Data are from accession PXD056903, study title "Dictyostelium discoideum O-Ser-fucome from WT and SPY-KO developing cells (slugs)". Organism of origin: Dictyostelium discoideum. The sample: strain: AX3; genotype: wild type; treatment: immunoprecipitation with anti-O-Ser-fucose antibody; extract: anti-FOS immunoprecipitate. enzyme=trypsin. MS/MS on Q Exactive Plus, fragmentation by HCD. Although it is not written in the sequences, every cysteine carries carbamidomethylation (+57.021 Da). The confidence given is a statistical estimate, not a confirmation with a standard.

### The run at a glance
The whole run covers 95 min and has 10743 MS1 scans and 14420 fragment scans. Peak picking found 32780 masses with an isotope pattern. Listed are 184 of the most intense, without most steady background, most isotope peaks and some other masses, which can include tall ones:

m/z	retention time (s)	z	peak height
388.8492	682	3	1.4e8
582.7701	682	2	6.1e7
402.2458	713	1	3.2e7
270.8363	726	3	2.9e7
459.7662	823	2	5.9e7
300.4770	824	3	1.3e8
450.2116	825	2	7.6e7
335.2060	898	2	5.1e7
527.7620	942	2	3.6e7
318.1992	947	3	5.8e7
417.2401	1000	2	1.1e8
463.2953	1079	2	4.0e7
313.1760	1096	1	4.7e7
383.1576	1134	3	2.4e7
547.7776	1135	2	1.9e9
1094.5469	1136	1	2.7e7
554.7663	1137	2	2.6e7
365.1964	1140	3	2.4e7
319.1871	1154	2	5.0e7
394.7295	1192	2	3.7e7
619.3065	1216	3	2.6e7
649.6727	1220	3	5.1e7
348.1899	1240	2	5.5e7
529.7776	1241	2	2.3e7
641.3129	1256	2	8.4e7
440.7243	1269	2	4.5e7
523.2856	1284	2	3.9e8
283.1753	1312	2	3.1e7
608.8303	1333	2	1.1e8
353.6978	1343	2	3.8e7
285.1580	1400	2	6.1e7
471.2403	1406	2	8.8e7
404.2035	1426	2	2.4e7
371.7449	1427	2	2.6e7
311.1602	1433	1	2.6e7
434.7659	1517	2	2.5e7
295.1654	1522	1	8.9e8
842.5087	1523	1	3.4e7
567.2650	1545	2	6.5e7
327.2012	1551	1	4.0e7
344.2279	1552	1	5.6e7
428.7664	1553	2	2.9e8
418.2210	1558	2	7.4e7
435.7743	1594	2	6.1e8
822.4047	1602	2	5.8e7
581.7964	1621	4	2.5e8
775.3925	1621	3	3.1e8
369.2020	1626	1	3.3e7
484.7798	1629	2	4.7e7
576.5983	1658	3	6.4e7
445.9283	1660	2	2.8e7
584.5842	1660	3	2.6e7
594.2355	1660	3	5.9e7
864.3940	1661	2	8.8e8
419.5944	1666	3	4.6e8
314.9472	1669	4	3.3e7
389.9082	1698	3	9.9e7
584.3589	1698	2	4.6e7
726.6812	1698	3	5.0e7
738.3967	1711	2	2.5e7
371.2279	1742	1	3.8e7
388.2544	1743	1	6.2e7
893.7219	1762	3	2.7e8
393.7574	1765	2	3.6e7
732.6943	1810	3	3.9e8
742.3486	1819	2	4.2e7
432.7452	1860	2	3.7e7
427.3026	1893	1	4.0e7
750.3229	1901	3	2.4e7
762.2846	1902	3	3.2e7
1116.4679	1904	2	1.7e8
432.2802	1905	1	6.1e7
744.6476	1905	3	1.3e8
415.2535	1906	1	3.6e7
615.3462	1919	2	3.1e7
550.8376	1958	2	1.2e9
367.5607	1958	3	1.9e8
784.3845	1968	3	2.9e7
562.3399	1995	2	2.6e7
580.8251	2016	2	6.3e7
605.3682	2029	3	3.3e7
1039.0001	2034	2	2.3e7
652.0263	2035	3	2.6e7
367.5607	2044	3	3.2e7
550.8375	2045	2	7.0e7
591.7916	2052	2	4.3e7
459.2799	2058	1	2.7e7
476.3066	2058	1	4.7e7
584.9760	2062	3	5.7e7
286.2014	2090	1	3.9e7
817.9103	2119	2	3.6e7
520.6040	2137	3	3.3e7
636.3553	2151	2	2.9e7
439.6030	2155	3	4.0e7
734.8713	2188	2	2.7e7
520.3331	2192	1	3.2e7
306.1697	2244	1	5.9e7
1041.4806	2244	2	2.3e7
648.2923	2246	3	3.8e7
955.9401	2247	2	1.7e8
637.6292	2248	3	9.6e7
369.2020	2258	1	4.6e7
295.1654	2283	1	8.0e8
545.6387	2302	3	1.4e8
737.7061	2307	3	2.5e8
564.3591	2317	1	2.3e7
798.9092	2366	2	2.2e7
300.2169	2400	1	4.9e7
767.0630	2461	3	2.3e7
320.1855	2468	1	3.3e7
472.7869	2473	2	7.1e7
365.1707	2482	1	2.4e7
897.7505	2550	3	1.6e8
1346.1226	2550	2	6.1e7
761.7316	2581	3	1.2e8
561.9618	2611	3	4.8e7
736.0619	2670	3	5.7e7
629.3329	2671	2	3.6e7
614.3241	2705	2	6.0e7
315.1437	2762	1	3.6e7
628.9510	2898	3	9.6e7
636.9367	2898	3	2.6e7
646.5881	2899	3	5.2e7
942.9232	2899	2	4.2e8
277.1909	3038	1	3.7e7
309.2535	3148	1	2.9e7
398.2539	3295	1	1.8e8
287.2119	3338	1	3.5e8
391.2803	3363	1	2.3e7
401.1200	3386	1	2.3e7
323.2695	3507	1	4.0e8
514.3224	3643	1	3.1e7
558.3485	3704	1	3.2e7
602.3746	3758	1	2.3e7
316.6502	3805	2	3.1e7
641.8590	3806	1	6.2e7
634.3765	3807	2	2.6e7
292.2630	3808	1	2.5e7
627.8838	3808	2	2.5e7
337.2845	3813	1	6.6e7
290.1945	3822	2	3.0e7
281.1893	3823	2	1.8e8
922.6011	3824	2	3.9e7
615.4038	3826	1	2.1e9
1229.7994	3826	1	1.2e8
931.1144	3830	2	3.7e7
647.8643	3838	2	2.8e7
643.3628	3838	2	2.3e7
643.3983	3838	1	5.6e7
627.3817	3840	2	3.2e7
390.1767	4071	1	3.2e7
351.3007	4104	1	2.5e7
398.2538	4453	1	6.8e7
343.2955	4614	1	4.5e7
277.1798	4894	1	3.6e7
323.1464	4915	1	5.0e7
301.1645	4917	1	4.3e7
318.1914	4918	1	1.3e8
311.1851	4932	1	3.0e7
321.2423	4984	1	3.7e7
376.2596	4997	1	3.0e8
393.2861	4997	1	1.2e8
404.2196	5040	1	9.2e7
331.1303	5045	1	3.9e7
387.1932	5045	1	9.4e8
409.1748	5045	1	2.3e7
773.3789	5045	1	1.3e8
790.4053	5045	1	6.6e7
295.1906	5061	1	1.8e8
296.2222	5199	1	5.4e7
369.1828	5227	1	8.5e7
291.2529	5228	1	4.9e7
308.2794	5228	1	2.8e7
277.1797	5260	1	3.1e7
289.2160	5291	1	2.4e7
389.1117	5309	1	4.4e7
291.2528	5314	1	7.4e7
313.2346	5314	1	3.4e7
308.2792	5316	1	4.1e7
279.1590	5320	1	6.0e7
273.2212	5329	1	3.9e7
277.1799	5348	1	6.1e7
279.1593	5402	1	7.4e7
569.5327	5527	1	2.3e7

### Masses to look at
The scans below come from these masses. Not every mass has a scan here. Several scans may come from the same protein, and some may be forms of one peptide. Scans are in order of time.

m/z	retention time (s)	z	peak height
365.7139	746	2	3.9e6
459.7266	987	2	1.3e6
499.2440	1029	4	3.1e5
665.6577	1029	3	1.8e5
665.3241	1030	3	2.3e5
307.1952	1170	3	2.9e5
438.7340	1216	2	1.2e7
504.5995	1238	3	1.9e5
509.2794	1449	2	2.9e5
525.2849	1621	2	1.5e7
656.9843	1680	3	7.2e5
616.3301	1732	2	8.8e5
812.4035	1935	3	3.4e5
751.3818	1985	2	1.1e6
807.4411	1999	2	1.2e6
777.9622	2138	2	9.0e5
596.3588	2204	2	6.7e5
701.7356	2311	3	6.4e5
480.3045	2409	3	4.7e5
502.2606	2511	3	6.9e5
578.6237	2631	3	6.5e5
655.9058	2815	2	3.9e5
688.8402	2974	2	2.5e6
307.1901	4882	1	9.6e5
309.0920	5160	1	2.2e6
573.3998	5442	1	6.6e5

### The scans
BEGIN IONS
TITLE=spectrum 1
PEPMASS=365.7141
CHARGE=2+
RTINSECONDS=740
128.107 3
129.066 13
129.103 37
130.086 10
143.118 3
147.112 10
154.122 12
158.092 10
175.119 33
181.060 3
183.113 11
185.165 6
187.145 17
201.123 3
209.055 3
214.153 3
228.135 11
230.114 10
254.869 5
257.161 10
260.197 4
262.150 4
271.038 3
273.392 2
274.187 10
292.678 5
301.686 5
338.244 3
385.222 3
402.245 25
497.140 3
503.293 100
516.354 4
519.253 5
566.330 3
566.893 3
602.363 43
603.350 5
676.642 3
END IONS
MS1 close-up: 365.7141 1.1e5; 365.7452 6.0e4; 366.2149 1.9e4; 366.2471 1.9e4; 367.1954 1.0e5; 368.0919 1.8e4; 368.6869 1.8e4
Sequence: GAVTQVR (0.99)
Ions assigned: 129.066 = b(2), 158.092 = y(1)-NH3, 175.119 = y(1), 183.113 = internal-VT-H2O, 201.123 = internal-VT, 228.135 = b(3), 230.114 = internal-TQ, 257.161 = y(2)-NH3, 274.187 = y(2), 292.678 = y(5)-H2O++, 301.686 = y(5)++, 385.222 = y(3)-NH3, 402.245 = y(3), 503.293 = y(4), 602.363 = y(5)

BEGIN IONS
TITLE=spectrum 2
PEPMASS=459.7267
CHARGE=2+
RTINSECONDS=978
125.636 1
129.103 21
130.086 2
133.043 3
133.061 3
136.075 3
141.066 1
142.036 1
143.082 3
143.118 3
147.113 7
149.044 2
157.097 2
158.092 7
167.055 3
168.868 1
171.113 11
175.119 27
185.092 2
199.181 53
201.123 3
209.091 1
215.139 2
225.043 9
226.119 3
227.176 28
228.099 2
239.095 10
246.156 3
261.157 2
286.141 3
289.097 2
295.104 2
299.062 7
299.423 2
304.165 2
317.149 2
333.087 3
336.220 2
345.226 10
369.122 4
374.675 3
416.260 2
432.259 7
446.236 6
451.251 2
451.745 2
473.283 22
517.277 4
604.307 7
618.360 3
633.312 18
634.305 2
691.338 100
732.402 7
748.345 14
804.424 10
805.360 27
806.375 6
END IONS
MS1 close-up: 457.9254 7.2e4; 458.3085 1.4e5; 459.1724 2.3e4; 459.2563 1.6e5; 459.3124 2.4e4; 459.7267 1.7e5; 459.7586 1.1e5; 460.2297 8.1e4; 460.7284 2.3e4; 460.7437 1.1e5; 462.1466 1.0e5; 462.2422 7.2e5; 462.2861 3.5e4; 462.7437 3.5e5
Sequence: LGDCGAVAR (0.99)
Ions assigned: 133.043 = imm C(cam), 143.118 = a(2), 158.092 = y(1)-NH3, 171.113 = b(2), 175.119 = y(1), 246.156 = y(2), 286.141 = b(3), 289.097 = internal-CGA, 333.087 = internal-GDC, 345.226 = y(3), 374.675 = y(7)++, 416.260 = y(4), 473.283 = y(5), 633.312 = y(6), 748.345 = y(7), 805.360 = y(8)

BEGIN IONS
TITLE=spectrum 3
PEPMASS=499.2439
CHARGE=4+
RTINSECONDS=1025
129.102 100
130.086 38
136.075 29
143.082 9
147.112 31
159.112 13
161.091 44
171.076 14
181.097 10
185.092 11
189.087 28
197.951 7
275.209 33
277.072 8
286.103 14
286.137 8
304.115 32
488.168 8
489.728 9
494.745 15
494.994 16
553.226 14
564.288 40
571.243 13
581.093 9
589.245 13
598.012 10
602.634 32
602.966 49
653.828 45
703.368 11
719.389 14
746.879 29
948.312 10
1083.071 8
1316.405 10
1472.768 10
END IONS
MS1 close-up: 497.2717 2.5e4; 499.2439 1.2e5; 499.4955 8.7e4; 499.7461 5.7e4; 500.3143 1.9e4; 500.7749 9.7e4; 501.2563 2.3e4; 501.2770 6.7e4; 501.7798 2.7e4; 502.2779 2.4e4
Sequence: TSDPTSVDNTEKDDTIKK (0.90)
Ions assigned: 129.102 = y(1)-H2O, 130.086 = y(1)-NH3, 147.112 = y(1), 161.091 = a(2), 171.076 = b(2)-H2O, 189.087 = b(2), 275.209 = y(2), 286.103 = b(3)-H2O, 304.115 = b(3), 494.745 = parent-H2O++++, 494.994 = parent-NH3++++, 564.288 = y(15)+++, 571.243 = b(6)-H2O, 589.245 = b(6), 602.634 = y(16)+++, 602.966 = y(16)+++ M+1, 653.828 = y(11)++, 703.368 = y(12)++, 719.389 = y(6), 746.879 = y(13)++

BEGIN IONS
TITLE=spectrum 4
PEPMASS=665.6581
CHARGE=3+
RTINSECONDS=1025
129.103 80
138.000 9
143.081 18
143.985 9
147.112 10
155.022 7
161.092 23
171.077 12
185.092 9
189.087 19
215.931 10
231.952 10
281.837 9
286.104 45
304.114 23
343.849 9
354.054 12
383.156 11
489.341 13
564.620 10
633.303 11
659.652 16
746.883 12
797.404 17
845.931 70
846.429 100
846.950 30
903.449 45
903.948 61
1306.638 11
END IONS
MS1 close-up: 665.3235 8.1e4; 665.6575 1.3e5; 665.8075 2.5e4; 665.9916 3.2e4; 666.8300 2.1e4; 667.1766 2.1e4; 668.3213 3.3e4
Sequence: TSDPTSVDNTEKDDTIKK picked at isotope +1 (0.90)
Ions assigned: 129.103 = y(1)-H2O, 147.112 = y(1), 161.092 = a(2), 171.077 = b(2)-H2O, 189.087 = b(2), 286.104 = b(3)-H2O, 304.114 = b(3), 383.156 = b(4)-H2O, 489.341 = y(4), 659.652 = parent-NH3+++, 746.883 = y(13)++, 797.404 = y(14)++, 845.931 = y(15)++, 846.429 = y(15)++ M+1, 903.449 = y(16)++, 903.948 = y(16)++ M+1, 1306.638 = y(11)

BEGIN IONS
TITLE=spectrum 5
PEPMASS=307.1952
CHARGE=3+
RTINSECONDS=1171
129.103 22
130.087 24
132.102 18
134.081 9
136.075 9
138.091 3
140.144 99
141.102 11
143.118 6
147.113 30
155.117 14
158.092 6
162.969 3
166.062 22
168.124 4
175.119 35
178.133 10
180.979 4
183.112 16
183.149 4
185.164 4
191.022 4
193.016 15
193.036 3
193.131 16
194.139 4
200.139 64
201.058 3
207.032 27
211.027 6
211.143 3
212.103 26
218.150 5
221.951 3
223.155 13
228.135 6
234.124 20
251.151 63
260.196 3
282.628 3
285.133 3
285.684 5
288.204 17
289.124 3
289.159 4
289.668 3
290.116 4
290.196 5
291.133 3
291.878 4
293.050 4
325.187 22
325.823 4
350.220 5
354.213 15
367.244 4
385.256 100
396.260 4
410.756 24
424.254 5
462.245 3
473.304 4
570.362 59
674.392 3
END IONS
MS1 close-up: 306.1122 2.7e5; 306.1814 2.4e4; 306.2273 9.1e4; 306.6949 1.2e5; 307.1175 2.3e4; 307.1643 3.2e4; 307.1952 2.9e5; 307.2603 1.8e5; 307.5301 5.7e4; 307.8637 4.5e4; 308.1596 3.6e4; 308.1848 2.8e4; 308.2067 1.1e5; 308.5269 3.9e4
Sequence: VLHPNLVK (0.95)
Ions assigned: 129.103 = y(1)-H2O, 130.087 = y(1)-NH3, 147.113 = y(1), 185.164 = a(2), 285.684 = y(5)++, 350.220 = b(3), 354.213 = y(6)++, 410.756 = y(7)++, 473.304 = y(4), 570.362 = y(5), 674.392 = b(6)

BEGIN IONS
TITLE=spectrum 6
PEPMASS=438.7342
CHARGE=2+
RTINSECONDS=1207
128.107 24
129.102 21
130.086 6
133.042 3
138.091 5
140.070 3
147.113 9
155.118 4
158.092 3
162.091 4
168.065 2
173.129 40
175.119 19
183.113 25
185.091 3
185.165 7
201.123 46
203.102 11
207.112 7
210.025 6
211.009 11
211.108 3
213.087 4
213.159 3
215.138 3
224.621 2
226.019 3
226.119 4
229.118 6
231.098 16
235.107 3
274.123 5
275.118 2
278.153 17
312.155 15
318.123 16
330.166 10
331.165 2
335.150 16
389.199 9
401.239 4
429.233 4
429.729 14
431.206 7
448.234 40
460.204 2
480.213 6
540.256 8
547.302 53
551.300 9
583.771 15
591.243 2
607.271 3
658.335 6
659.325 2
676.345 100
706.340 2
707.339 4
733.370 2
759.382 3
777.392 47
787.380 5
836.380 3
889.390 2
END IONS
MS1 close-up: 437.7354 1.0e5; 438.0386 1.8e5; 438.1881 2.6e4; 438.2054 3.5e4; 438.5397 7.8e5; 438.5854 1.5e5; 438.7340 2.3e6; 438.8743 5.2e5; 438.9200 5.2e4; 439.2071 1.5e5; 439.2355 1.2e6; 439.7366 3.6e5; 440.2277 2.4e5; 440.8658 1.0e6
Sequence: VTEVLCR (0.99)
Ions assigned: 133.042 = imm C(cam), 158.092 = y(1)-NH3, 173.129 = a(2), 175.119 = y(1), 183.113 = b(2)-H2O, 185.165 = internal-VL-CO, 201.123 = b(2), 203.102 = internal-TE-CO, 211.108 = internal-EV-H2O, 213.087 = internal-TE-H2O, 213.159 = internal-VL, 229.118 = internal-EV, 231.098 = internal-TE, 274.123 = internal-LC, 312.155 = b(3)-H2O, 318.123 = y(2)-NH3, 330.166 = b(3), 335.150 = y(2), 389.199 = y(6)++, 401.239 = a(4), 429.233 = b(4), 429.729 = parent-H2O++, 431.206 = y(3)-NH3, 448.234 = y(3), 547.302 = y(4), 658.335 = y(5)-H2O, 676.345 = y(5), 759.382 = y(6)-H2O, 777.392 = y(6)

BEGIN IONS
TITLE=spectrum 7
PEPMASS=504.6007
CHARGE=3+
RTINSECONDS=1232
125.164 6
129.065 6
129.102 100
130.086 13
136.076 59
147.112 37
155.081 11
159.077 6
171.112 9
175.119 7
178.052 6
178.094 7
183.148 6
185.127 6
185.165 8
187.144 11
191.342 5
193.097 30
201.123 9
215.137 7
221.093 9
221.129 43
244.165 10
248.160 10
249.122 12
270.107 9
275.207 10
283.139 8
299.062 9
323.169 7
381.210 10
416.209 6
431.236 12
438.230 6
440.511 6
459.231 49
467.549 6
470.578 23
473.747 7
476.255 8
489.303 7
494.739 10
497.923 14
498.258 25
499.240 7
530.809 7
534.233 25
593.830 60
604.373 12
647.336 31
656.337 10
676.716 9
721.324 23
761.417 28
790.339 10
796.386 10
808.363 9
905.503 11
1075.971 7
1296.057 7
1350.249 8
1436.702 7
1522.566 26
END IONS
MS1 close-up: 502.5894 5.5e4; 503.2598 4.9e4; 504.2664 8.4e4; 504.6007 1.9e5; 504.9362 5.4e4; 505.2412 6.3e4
Sequence: RSNTFDSVESIKK picked at isotope +1 (0.99)
Ions assigned: 129.102 = y(1)-H2O, 130.086 = y(1)-NH3, 147.112 = y(1), 275.207 = y(2), 431.236 = a(4), 459.231 = b(4), 498.258 = parent-H2O+++, 604.373 = y(5), 721.324 = b(6), 790.339 = b(7)-H2O, 808.363 = b(7), 905.503 = y(8)

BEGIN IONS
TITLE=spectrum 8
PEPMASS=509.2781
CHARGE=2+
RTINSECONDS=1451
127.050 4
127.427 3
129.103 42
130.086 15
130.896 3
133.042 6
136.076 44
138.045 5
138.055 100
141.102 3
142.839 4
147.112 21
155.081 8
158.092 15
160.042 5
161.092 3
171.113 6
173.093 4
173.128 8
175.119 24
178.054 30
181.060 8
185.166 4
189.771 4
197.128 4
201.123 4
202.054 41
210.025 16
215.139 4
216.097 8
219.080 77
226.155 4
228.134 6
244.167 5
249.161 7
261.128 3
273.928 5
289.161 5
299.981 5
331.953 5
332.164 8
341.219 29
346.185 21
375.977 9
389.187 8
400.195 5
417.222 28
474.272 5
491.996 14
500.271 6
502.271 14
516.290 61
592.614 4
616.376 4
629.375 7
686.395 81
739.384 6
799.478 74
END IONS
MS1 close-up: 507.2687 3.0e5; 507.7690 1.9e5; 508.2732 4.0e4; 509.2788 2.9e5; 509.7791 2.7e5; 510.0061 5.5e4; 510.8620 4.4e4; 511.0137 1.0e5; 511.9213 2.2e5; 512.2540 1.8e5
Sequence: AM[Oxidation]IGIVAGGGR (0.99)
Ions assigned: 155.081 = b(2)-CH4SO, 158.092 = y(1)-NH3, 171.113 = internal-IG, 175.119 = y(1), 219.080 = b(2), 228.134 = internal-VAG, 261.128 = internal-M[Oxidation]I, 289.161 = y(3), 332.164 = b(3), 341.219 = internal-GIVA, 346.185 = y(4), 389.187 = b(4), 400.195 = y(5)-NH3, 417.222 = y(5), 474.272 = a(5), 500.271 = parent-H2O++, 502.271 = b(5), 516.290 = y(6), 629.375 = y(7), 686.395 = y(8), 799.478 = y(9)

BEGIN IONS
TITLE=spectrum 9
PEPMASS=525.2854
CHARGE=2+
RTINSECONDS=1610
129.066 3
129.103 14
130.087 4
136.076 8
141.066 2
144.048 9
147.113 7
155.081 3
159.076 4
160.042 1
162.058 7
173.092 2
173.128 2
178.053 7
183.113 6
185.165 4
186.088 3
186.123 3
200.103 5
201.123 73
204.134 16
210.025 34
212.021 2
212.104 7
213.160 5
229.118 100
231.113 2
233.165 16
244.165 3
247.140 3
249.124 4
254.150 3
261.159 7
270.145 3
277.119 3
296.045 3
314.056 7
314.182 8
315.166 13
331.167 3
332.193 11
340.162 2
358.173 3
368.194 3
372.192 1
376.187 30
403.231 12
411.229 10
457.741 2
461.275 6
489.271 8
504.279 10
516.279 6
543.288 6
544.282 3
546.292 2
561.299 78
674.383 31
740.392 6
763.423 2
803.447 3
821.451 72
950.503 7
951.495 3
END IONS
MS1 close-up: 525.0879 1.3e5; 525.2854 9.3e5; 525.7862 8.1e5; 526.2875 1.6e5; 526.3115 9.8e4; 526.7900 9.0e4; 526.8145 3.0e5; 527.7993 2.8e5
Sequence: VEFLGTAQGK (0.99)
Ions assigned: 129.103 = y(1)-H2O, 130.087 = y(1)-NH3, 141.066 = internal-GT-H2O, 147.113 = y(1), 155.081 = internal-TA-H2O, 159.076 = internal-GT, 173.092 = internal-TA, 186.088 = internal-QG, 186.123 = y(2)-H2O, 200.103 = internal-AQ, 201.123 = a(2), 204.134 = y(2), 229.118 = b(2), 233.165 = internal-FL-CO, 249.124 = internal-EF-CO, 261.159 = internal-FL, 277.119 = internal-EF, 314.182 = y(3)-H2O, 315.166 = y(3)-NH3, 332.193 = y(3), 358.173 = b(3)-H2O, 376.187 = b(3), 403.231 = y(4), 411.229 = y(8)++, 461.275 = a(4), 489.271 = b(4), 504.279 = y(5), 516.279 = parent-H2O++, 543.288 = y(6)-H2O, 546.292 = b(5), 561.299 = y(6), 674.383 = y(7), 803.447 = y(8)-H2O, 821.451 = y(8), 950.503 = y(9)

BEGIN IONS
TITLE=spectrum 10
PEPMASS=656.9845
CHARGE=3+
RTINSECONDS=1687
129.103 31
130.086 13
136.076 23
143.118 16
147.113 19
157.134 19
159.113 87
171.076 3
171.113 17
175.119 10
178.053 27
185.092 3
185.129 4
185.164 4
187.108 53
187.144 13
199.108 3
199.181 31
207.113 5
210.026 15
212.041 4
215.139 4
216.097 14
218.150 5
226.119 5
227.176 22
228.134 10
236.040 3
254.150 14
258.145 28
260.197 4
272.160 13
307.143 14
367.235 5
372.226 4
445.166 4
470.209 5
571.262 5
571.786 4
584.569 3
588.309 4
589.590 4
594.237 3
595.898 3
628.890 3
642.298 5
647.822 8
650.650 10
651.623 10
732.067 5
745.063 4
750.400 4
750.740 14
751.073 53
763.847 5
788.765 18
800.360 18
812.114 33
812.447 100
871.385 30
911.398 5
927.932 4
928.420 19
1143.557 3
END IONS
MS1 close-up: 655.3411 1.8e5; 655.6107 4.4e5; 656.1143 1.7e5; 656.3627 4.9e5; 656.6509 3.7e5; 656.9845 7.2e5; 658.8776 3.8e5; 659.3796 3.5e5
Sequence: ILSQSFESNESHYEVAK picked at isotope +1 (0.70); else another sequence or form (0.30)
Ions assigned: 129.103 = y(1)-H2O, 130.086 = y(1)-NH3, 136.076 = imm Y, 147.113 = y(1), 159.113 = y(3)++, 199.181 = a(2), 218.150 = y(2), 227.176 = b(2), 650.650 = parent-H2O+++, 763.847 = y(13)++, 871.385 = y(15)++, 927.932 = y(16)++

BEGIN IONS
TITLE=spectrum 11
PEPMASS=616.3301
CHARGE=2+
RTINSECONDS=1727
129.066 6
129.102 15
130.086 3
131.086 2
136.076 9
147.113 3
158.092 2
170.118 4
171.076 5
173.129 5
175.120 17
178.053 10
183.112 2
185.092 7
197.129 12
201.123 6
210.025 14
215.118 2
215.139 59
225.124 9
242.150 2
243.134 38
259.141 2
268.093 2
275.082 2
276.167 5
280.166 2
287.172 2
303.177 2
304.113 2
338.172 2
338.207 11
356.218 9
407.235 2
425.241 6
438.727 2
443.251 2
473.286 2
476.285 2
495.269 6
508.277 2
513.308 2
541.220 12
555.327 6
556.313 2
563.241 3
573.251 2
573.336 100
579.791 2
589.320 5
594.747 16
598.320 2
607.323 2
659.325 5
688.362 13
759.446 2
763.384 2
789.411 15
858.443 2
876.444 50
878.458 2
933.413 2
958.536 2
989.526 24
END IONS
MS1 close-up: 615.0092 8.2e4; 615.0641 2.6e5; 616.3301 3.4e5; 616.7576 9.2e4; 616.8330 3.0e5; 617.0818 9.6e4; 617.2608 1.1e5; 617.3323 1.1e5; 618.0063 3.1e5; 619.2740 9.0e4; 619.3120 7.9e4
Sequence: EIISTDPSITR (0.99)
Ions assigned: 158.092 = y(1)-NH3, 173.129 = internal-IS-CO, 175.120 = y(1), 183.112 = internal-IS-H2O, 185.092 = internal-PS, 201.123 = internal-IS, 215.139 = a(2), 225.124 = b(2)-H2O, 243.134 = b(2), 259.141 = y(2)-NH3, 276.167 = y(2), 287.172 = y(5)++, 304.113 = internal-STD, 338.207 = b(3)-H2O, 356.218 = b(3), 425.241 = b(4)-H2O, 438.727 = y(8)++, 443.251 = b(4), 476.285 = y(4), 495.269 = y(9)++, 555.327 = y(5)-H2O, 556.313 = y(5)-NH3, 573.336 = y(5), 607.323 = parent-H2O++, 659.325 = b(6), 688.362 = y(6), 789.411 = y(7), 876.444 = y(8), 989.526 = y(9)

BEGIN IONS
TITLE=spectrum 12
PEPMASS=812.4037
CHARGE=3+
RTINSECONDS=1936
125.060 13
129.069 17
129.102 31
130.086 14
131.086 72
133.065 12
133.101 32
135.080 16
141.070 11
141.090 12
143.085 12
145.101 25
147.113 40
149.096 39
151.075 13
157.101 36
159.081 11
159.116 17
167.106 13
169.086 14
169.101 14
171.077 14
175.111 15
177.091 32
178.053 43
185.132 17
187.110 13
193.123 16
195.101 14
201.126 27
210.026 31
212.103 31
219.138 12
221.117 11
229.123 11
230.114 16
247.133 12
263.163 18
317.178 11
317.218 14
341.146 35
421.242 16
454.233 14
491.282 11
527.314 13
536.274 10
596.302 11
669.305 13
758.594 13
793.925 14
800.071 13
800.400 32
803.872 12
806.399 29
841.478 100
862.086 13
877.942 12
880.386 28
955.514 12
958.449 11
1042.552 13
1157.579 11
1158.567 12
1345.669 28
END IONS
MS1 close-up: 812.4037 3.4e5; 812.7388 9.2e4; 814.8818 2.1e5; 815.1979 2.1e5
Sequence: VSTQTTEQTISTDSNPNELAAVK picked at isotope +1 (0.90)
Ions assigned: 129.102 = y(1)-H2O, 130.086 = y(1)-NH3, 147.113 = y(1), 187.110 = b(2), 317.218 = y(3), 341.146 = internal-PNE, 421.242 = y(8)++, 454.233 = internal-PNEL, 596.302 = internal-PNELAA, 806.399 = parent-NH3+++, 841.478 = y(8), 955.514 = y(9), 958.449 = b(9)-H2O, 1042.552 = y(10), 1157.579 = y(11), 1158.567 = b(11)-H2O, 1345.669 = y(13)

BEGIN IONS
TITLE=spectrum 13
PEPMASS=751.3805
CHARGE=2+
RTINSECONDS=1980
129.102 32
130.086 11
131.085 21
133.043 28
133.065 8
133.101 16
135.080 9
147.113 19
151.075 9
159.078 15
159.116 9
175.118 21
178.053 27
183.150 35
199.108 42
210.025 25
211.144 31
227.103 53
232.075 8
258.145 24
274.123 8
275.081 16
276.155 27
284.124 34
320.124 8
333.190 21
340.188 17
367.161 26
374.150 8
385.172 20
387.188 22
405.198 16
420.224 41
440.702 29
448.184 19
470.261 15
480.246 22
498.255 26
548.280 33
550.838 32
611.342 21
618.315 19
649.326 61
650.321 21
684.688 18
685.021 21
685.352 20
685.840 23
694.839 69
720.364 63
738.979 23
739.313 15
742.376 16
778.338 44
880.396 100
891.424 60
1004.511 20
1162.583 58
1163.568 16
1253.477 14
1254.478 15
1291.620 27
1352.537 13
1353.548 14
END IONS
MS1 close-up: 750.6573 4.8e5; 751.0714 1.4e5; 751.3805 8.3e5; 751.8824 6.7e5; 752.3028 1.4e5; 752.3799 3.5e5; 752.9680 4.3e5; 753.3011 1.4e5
Sequence: LPEGTIICNVEEK (0.99)
Ions assigned: 129.102 = y(1)-H2O, 130.086 = y(1)-NH3, 133.043 = imm C(cam), 147.113 = y(1), 183.150 = a(2), 211.144 = b(2), 258.145 = y(2)-H2O, 276.155 = y(2), 284.124 = internal-PEG, 340.188 = b(3), 374.150 = internal-CNV, 385.172 = internal-PEGT, 387.188 = y(3)-H2O, 405.198 = y(3), 470.261 = a(5), 480.246 = b(5)-H2O, 498.255 = b(5), 611.342 = b(6), 618.315 = y(5), 685.840 = y(12)-H2O++, 694.839 = y(12)++, 742.376 = parent-H2O++, 778.338 = y(6), 891.424 = y(7), 1004.511 = y(8), 1162.583 = y(10), 1291.620 = y(11)

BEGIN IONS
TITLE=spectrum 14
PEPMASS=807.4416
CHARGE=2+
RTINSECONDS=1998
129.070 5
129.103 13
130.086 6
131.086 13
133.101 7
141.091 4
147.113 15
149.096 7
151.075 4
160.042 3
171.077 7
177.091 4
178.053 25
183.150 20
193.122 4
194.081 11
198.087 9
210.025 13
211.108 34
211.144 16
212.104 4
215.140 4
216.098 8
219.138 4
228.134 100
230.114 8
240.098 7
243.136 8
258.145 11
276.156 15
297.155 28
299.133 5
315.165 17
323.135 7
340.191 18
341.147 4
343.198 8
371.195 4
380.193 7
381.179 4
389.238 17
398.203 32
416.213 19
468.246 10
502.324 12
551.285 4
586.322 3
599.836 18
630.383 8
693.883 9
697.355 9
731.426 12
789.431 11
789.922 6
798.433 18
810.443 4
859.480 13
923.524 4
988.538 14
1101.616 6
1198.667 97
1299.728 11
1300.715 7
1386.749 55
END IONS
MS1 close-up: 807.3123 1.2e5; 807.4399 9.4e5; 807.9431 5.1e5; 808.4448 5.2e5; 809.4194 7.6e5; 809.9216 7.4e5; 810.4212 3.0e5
Sequence: VQSTPLEQTQLLEK (0.99)
Ions assigned: 129.103 = y(1)-H2O, 130.086 = y(1)-NH3, 147.113 = y(1), 183.150 = internal-PL-CO, 198.087 = internal-QS-H2O, 211.108 = b(2)-NH3, 211.144 = internal-PL, 212.104 = internal-QT-H2O, 215.140 = internal-LE-CO, 216.098 = internal-QS, 228.134 = b(2), 230.114 = internal-QT, 243.136 = internal-LE, 258.145 = y(2)-H2O, 276.156 = y(2), 297.155 = b(3)-H2O, 315.165 = b(3), 343.198 = internal-TQL, 371.195 = internal-LEQ, 389.238 = y(3), 398.203 = b(4)-H2O, 416.213 = b(4), 468.246 = internal-PLEQ, 502.324 = y(4), 599.836 = y(10)++, 630.383 = y(5), 693.883 = y(12)++, 697.355 = internal-PLEQTQ, 731.426 = y(6), 798.433 = parent-H2O++, 859.480 = y(7), 988.538 = y(8), 1101.616 = y(9), 1198.667 = y(10), 1299.728 = y(11), 1386.749 = y(12)

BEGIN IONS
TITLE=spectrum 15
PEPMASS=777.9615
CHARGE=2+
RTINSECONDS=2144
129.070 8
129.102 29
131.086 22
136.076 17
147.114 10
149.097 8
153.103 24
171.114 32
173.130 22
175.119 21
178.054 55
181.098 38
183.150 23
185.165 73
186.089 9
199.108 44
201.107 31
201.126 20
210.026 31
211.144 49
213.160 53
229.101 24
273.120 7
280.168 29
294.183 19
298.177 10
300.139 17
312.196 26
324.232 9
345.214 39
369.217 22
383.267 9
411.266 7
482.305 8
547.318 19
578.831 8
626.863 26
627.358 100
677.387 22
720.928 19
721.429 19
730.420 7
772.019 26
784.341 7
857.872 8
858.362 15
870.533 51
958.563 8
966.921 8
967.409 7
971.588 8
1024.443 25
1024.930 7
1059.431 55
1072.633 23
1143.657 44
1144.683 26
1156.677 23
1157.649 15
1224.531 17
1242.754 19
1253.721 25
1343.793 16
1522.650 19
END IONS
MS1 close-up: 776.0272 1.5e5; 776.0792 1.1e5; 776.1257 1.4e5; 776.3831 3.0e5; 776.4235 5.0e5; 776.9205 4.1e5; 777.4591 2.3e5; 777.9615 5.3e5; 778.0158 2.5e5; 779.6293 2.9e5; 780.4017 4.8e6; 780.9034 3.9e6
Sequence: IPTVATTPIITTPTK picked at isotope +1 (0.99)
Ions assigned: 129.102 = y(1)-H2O, 147.114 = y(1), 183.150 = a(2), 211.144 = b(2), 280.168 = internal-PTV-H2O, 294.183 = b(3)-H2O, 298.177 = internal-PTV, 312.196 = b(3), 324.232 = internal-PII, 345.214 = y(3), 369.217 = internal-PTVA, 383.267 = a(4), 411.266 = b(4), 482.305 = b(5), 547.318 = y(5), 720.928 = y(14)++, 721.429 = y(14)++ M+1, 870.533 = y(8), 971.588 = y(9), 1072.633 = y(10), 1143.657 = y(11), 1242.754 = y(12), 1343.793 = y(13)

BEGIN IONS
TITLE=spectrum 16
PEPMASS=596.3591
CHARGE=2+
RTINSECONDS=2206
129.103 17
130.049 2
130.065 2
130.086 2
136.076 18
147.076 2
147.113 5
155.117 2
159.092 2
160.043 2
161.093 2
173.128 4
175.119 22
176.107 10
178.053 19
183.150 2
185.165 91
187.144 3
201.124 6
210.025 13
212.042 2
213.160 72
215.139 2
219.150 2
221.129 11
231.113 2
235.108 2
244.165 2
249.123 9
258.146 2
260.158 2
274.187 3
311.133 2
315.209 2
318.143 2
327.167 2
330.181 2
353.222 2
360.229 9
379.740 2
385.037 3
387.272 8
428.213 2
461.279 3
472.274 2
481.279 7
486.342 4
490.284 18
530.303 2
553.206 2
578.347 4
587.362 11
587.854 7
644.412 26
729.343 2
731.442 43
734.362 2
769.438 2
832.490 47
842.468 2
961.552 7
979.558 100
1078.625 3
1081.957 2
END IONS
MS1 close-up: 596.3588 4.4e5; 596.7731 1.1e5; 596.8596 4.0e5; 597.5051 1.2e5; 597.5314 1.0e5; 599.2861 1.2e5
Sequence: IVFTSGTVLVR (0.99)
Ions assigned: 173.128 = internal-TV-CO, 175.119 = y(1), 185.165 = a(2), 201.124 = internal-TV, 213.160 = b(2), 221.129 = internal-FT-CO, 231.113 = internal-FT-H2O, 249.123 = internal-FT, 258.146 = internal-GTV, 274.187 = y(2), 360.229 = b(3), 387.272 = y(3), 461.279 = b(4), 481.279 = y(9)-H2O++, 486.342 = y(4), 490.284 = y(9)++, 530.303 = b(5)-H2O, 644.412 = y(6), 731.442 = y(7), 832.490 = y(8), 961.552 = y(9)-H2O, 979.558 = y(9), 1078.625 = y(10)

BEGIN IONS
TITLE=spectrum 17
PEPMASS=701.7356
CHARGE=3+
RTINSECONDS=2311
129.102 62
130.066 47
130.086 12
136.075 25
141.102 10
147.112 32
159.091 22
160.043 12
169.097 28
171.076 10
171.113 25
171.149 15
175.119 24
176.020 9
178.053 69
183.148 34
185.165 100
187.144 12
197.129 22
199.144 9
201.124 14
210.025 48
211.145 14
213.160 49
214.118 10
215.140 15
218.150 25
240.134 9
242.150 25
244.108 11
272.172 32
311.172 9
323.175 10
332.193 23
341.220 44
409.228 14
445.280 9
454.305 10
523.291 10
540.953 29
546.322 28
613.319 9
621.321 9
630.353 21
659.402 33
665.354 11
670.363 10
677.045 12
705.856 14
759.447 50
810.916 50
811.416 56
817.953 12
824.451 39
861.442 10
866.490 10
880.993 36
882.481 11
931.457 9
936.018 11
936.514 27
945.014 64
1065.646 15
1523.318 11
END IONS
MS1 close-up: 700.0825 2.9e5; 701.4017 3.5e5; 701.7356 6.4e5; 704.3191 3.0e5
Sequence: VIQLSSSGIDKNSLLTINAK picked at isotope +2 (0.99)
Ions assigned: 129.102 = y(1)-H2O, 130.086 = y(1)-NH3, 147.112 = y(1), 185.165 = a(2), 201.124 = y(2)-NH3, 213.160 = b(2), 218.150 = y(2), 332.193 = y(3), 341.220 = b(3), 445.280 = y(4), 454.305 = b(4), 546.322 = y(5), 613.319 = b(12)-NH3++, 630.353 = y(18)+++, 659.402 = y(6), 665.354 = b(13)++, 824.451 = y(16)++, 880.993 = y(17)++, 936.018 = y(18)-H2O++, 936.514 = y(18)-NH3++, 945.014 = y(18)++

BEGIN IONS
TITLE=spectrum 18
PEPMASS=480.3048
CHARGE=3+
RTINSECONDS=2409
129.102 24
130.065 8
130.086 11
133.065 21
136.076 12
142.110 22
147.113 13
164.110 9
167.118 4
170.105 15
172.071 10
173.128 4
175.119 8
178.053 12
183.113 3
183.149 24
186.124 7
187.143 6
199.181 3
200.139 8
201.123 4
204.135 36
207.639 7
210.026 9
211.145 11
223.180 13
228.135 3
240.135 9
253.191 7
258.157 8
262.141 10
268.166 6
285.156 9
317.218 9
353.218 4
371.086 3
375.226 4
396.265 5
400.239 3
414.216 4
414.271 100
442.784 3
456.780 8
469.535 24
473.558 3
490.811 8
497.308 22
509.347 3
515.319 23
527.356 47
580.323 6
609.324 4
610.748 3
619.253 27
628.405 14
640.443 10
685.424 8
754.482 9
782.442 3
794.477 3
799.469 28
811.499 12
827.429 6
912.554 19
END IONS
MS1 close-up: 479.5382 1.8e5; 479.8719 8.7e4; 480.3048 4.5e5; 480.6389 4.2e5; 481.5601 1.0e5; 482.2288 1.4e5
Sequence: KATLTIGNILPIGK (0.99)
Ions assigned: 129.102 = y(1)-H2O, 130.086 = y(1)-NH3, 147.113 = y(1), 172.071 = internal-GN, 183.113 = b(2)-NH3, 183.149 = internal-LP-CO, 186.124 = y(2)-H2O, 200.139 = b(2), 204.135 = y(2), 207.639 = b(4)++, 211.145 = internal-LP, 228.135 = internal-NI, 268.166 = internal-PIG, 285.156 = internal-IGN, 317.218 = y(3), 396.265 = b(4)-H2O, 400.239 = b(8)++, 414.271 = b(4), 456.780 = b(9)++, 497.308 = b(5)-H2O, 515.319 = b(5), 527.356 = y(5), 628.405 = b(6), 640.443 = y(6), 685.424 = b(7), 754.482 = y(7), 782.442 = b(8)-NH3, 794.477 = y(8)-NH3, 799.469 = b(8), 811.499 = y(8), 912.554 = b(9)

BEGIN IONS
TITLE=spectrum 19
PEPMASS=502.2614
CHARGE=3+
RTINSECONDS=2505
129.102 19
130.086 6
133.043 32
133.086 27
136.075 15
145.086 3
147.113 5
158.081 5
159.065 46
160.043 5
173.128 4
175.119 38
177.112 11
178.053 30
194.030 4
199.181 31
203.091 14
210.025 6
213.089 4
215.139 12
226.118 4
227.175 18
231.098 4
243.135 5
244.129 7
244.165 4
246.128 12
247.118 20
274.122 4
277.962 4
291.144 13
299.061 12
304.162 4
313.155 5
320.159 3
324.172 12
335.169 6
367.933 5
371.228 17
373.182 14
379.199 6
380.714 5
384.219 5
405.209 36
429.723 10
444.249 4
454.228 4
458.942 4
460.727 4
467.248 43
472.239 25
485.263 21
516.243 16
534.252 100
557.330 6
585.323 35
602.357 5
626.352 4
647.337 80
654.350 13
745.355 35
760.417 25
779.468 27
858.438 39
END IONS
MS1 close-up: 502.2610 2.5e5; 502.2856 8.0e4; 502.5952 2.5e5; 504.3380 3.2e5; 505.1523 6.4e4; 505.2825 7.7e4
Sequence: KDDILCLLETER (0.99)
Ions assigned: 133.043 = imm C(cam), 175.119 = y(1), 199.181 = internal-IL-CO, 213.089 = internal-ET-H2O, 215.139 = internal-LE-CO, 226.118 = b(2)-H2O, 227.175 = internal-IL, 231.098 = internal-ET, 243.135 = internal-LE, 244.129 = b(2), 246.128 = internal-LC-CO, 274.122 = internal-LC, 304.162 = y(2), 324.172 = y(5)++, 373.182 = b(6)++, 380.714 = y(6)++, 405.209 = y(3), 429.723 = b(7)++, 444.249 = a(4), 454.228 = b(4)-H2O, 460.727 = y(7)++, 472.239 = b(4), 516.243 = y(4)-H2O, 534.252 = y(4), 557.330 = a(5), 585.323 = b(5), 647.337 = y(5), 745.355 = b(6), 760.417 = y(6), 858.438 = b(7)

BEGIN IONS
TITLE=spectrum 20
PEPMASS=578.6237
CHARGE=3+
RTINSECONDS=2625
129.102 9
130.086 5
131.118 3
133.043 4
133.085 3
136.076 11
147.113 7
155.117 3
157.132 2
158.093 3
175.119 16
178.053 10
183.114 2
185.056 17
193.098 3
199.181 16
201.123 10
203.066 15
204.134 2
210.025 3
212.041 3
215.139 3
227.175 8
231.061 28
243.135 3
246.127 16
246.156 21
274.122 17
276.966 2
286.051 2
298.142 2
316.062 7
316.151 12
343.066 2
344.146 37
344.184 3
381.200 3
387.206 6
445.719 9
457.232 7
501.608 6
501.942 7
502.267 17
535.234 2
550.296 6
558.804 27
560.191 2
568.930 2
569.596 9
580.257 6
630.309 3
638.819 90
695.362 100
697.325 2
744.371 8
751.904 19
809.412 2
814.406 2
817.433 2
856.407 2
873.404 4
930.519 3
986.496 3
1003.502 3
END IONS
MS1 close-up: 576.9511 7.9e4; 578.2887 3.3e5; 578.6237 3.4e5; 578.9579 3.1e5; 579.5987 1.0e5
Sequence: DDILCLLETEREAR picked at isotope +1 (0.99)
Ions assigned: 133.043 = imm C(cam), 158.093 = y(1)-NH3, 175.119 = y(1), 199.181 = internal-IL-CO, 203.066 = a(2), 215.139 = internal-LE-CO, 227.175 = internal-IL, 231.061 = b(2), 243.135 = internal-LE, 246.127 = internal-LC-CO, 246.156 = y(2), 274.122 = internal-LC, 316.151 = a(3), 344.146 = b(3), 344.184 = internal-LET, 381.200 = y(6)++, 387.206 = internal-ILC, 445.719 = y(7)++, 457.232 = b(4), 501.608 = y(12)+++, 501.942 = y(12)+++ M+1, 502.267 = y(8)++, 550.296 = y(9)-NH3++, 558.804 = y(9)++, 630.309 = y(10)-NH3++, 638.819 = y(10)++, 695.362 = y(11)++, 751.904 = y(12)++, 809.412 = y(13)++, 873.404 = y(7)-NH3, 986.496 = y(8)-NH3

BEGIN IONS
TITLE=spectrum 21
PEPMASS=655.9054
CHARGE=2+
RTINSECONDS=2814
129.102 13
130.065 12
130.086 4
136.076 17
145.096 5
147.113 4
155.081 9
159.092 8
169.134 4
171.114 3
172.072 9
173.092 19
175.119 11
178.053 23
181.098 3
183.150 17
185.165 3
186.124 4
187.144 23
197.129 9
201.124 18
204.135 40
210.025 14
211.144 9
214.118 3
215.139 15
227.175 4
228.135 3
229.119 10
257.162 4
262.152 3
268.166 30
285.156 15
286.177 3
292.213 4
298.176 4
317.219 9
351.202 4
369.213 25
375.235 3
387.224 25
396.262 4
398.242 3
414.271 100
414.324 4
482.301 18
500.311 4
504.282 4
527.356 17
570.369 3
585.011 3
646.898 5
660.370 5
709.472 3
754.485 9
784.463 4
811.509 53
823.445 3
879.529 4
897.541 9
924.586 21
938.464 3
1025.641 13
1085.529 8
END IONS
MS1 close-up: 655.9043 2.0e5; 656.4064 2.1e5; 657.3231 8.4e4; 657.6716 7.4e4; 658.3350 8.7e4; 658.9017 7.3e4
Relative to scan 18, this peptide measures about 128.10 Da lighter. Recurring here: scan 18's y(1), y(2), y(3), y(5), y(7) and y(8). Shifted by that mass: scan 18's b(4) to 286.177 (b(3) here), b(5) to 387.224 (b(4) here), b(6) to 500.311 (b(5) here), b(9) to 784.463 (b(8) here).
Sequence: ATLTIGNILPIGK (0.99)
Ions assigned: 129.102 = y(1)-H2O, 130.086 = y(1)-NH3, 145.096 = a(2), 147.113 = y(1), 155.081 = b(2)-H2O, 171.114 = internal-IG, 172.072 = internal-GN, 173.092 = b(2), 183.150 = internal-LP-CO, 186.124 = y(2)-H2O, 187.144 = internal-TL-CO, 197.129 = internal-TL-H2O, 204.135 = y(2), 211.144 = internal-LP, 215.139 = internal-TL, 227.175 = internal-IL, 228.135 = internal-NI, 268.166 = b(3)-H2O, 285.156 = internal-IGN, 286.177 = b(3), 317.219 = y(3), 369.213 = b(4)-H2O, 387.224 = b(4), 396.262 = y(4)-H2O, 398.242 = internal-IGNI, 414.271 = y(4), 482.301 = b(5)-H2O, 500.311 = b(5), 527.356 = y(5), 646.898 = parent-H2O++, 754.485 = y(7), 784.463 = b(8), 811.509 = y(8), 879.529 = b(9)-H2O, 897.541 = b(9), 924.586 = y(9), 1025.641 = y(10)

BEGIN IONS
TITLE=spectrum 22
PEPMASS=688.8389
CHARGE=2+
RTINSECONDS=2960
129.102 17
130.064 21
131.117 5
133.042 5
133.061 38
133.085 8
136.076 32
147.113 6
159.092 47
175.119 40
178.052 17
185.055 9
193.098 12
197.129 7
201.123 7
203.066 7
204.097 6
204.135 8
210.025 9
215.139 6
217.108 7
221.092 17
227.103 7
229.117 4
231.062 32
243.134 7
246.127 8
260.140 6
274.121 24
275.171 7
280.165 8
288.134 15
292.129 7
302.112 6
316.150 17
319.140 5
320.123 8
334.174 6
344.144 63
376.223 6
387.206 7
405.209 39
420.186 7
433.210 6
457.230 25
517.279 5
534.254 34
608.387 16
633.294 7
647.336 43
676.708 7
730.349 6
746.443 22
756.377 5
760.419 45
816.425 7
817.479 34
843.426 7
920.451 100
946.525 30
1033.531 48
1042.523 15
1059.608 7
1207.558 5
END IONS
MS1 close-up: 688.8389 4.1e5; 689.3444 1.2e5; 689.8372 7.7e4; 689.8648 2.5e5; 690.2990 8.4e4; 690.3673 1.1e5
Relative to scan 19, the neutral mass is about 128.10 Da lighter. Shared peaks include that scan's y(1), y(3), y(4), y(5) and y(6). Shifted by that mass: that scan's b(4) to 344.144 (b(3) here), b(5) to 457.230 (b(4) here), b(7) to 730.349 (b(6) here).
Sequence: DDILCLLETER (0.99)
Ions assigned: 133.042 = imm C(cam), 175.119 = y(1), 201.123 = internal-DI-CO, 203.066 = a(2), 215.139 = internal-LE-CO, 229.117 = internal-DI, 231.062 = b(2), 243.134 = internal-LE, 246.127 = internal-LC-CO, 274.121 = internal-LC, 316.150 = a(3), 344.144 = b(3), 387.206 = internal-ILC, 405.209 = y(3), 457.230 = b(4), 517.279 = y(8)++, 534.254 = y(4), 647.336 = y(5), 730.349 = b(6), 760.419 = y(6), 843.426 = b(7), 920.451 = y(7), 1033.531 = y(8)

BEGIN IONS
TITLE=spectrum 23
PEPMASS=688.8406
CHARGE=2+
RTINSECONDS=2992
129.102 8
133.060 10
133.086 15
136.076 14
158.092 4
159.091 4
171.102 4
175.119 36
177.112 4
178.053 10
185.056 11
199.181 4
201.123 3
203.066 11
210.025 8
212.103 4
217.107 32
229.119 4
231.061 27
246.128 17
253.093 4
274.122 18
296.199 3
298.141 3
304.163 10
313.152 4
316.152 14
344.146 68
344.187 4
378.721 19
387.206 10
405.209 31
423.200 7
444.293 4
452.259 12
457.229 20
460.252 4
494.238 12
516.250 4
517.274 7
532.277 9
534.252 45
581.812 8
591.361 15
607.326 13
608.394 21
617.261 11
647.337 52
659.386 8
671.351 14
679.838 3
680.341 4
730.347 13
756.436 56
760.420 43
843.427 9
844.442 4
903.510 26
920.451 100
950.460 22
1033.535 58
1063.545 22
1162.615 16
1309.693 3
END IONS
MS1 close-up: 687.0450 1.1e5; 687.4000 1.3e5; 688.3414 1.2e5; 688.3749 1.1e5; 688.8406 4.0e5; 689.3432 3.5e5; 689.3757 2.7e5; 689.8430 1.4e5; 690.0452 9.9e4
The same precursor as scan 22. Recurring here: scan 22's y(1), y(3), y(4), y(5), y(6), y(7), y(8) and y(8)++.
Sequence: DDILCLLETER (0.99)
Ions assigned: 158.092 = y(1)-NH3, 175.119 = y(1), 201.123 = internal-DI-CO, 203.066 = a(2), 229.119 = internal-DI, 231.061 = b(2), 246.128 = internal-LC-CO, 274.122 = internal-LC, 304.163 = y(2), 316.152 = a(3), 344.146 = b(3), 387.206 = internal-ILC, 405.209 = y(3), 457.229 = b(4), 516.250 = internal-CLLE, 517.274 = y(8)++, 534.252 = y(4), 617.261 = b(5), 647.337 = y(5), 679.838 = parent-H2O++, 680.341 = parent-H2O++ M+1, 730.347 = b(6), 760.420 = y(6), 843.427 = b(7), 920.451 = y(7), 1033.535 = y(8)

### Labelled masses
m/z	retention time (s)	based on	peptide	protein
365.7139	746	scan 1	GAVTQVR	rps28
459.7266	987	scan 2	LGDCGAVAR	rpl8
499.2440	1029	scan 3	TSDPTSVDNTEKDDTIKK	WAPL domain-containing protein (Q54TJ5)
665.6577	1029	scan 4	TSDPTSVDNTEKDDTIKK picked at isotope +1	WAPL domain-containing protein (Q54TJ5)
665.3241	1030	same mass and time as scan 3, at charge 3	TSDPTSVDNTEKDDTIKK	WAPL domain-containing protein (Q54TJ5)
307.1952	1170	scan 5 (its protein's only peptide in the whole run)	VLHPNLVK	mybA (rests on one peptide)
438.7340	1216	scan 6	VTEVLCR	rps28
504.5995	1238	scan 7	RSNTFDSVESIKK picked at isotope +1	WAPL domain-containing protein (Q54TJ5)
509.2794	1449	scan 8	AM[Oxidation]IGIVAGGGR	rpl8
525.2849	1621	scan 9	VEFLGTAQGK	rps28
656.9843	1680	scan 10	ILSQSFESNESHYEVAK picked at isotope +1 (uncertain)	WAPL domain-containing protein (Q54TJ5), if the peptide is right
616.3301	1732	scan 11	EIISTDPSITR	WAPL domain-containing protein (Q54TJ5)
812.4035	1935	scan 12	VSTQTTEQTISTDSNPNELAAVK picked at isotope +1	WAPL domain-containing protein (Q54TJ5)
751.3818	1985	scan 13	LPEGTIICNVEEK	rpl8
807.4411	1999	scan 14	VQSTPLEQTQLLEK	WAPL domain-containing protein (Q54TJ5)
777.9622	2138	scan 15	IPTVATTPIITTPTK picked at isotope +1	WAPL domain-containing protein (Q54TJ5)
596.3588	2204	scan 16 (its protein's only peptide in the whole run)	IVFTSGTVLVR	timm16 (rests on one peptide)
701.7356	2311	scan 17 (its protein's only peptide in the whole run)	VIQLSSSGIDKNSLLTINAK picked at isotope +2	mybA (rests on one peptide)
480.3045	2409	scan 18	KATLTIGNILPIGK	rpl8
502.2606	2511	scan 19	KDDILCLLETER	rps28
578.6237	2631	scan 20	DDILCLLETEREAR picked at isotope +1	rps28
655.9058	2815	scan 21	ATLTIGNILPIGK	rpl8
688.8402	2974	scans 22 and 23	DDILCLLETER	rps28
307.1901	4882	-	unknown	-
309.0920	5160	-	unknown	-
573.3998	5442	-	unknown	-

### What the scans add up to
- Scans 1, 6, 9, 19, 20, 22 and 23: 6 peptides of Small ribosomal subunit protein eS28 (rps28, Q54MZ5). These scans cover residues 14-20, 25-41 and 55-69 of its 72 residues.
- Scans 2, 8, 13, 18 and 21: 5 peptides of Large ribosomal subunit protein uL2 (rpl8, P13023). These scans cover residues 94-129 and 165-175 of its 255 residues.
- Scans 3, 4, 7, 11, 12, 14 and 15: 6 peptides of WAPL domain-containing protein (DDB_G0281709, Q54TJ5). These scans cover residues 52-69, 111-162, 493-503 and 622-634 of its 1267 residues. Scan 10 may belong here too.
- Scans 5 and 17: 2 peptides of Myb-like protein A (mybA, P34127). These scans cover residues 194-201 and 822-841 of its 1230 residues.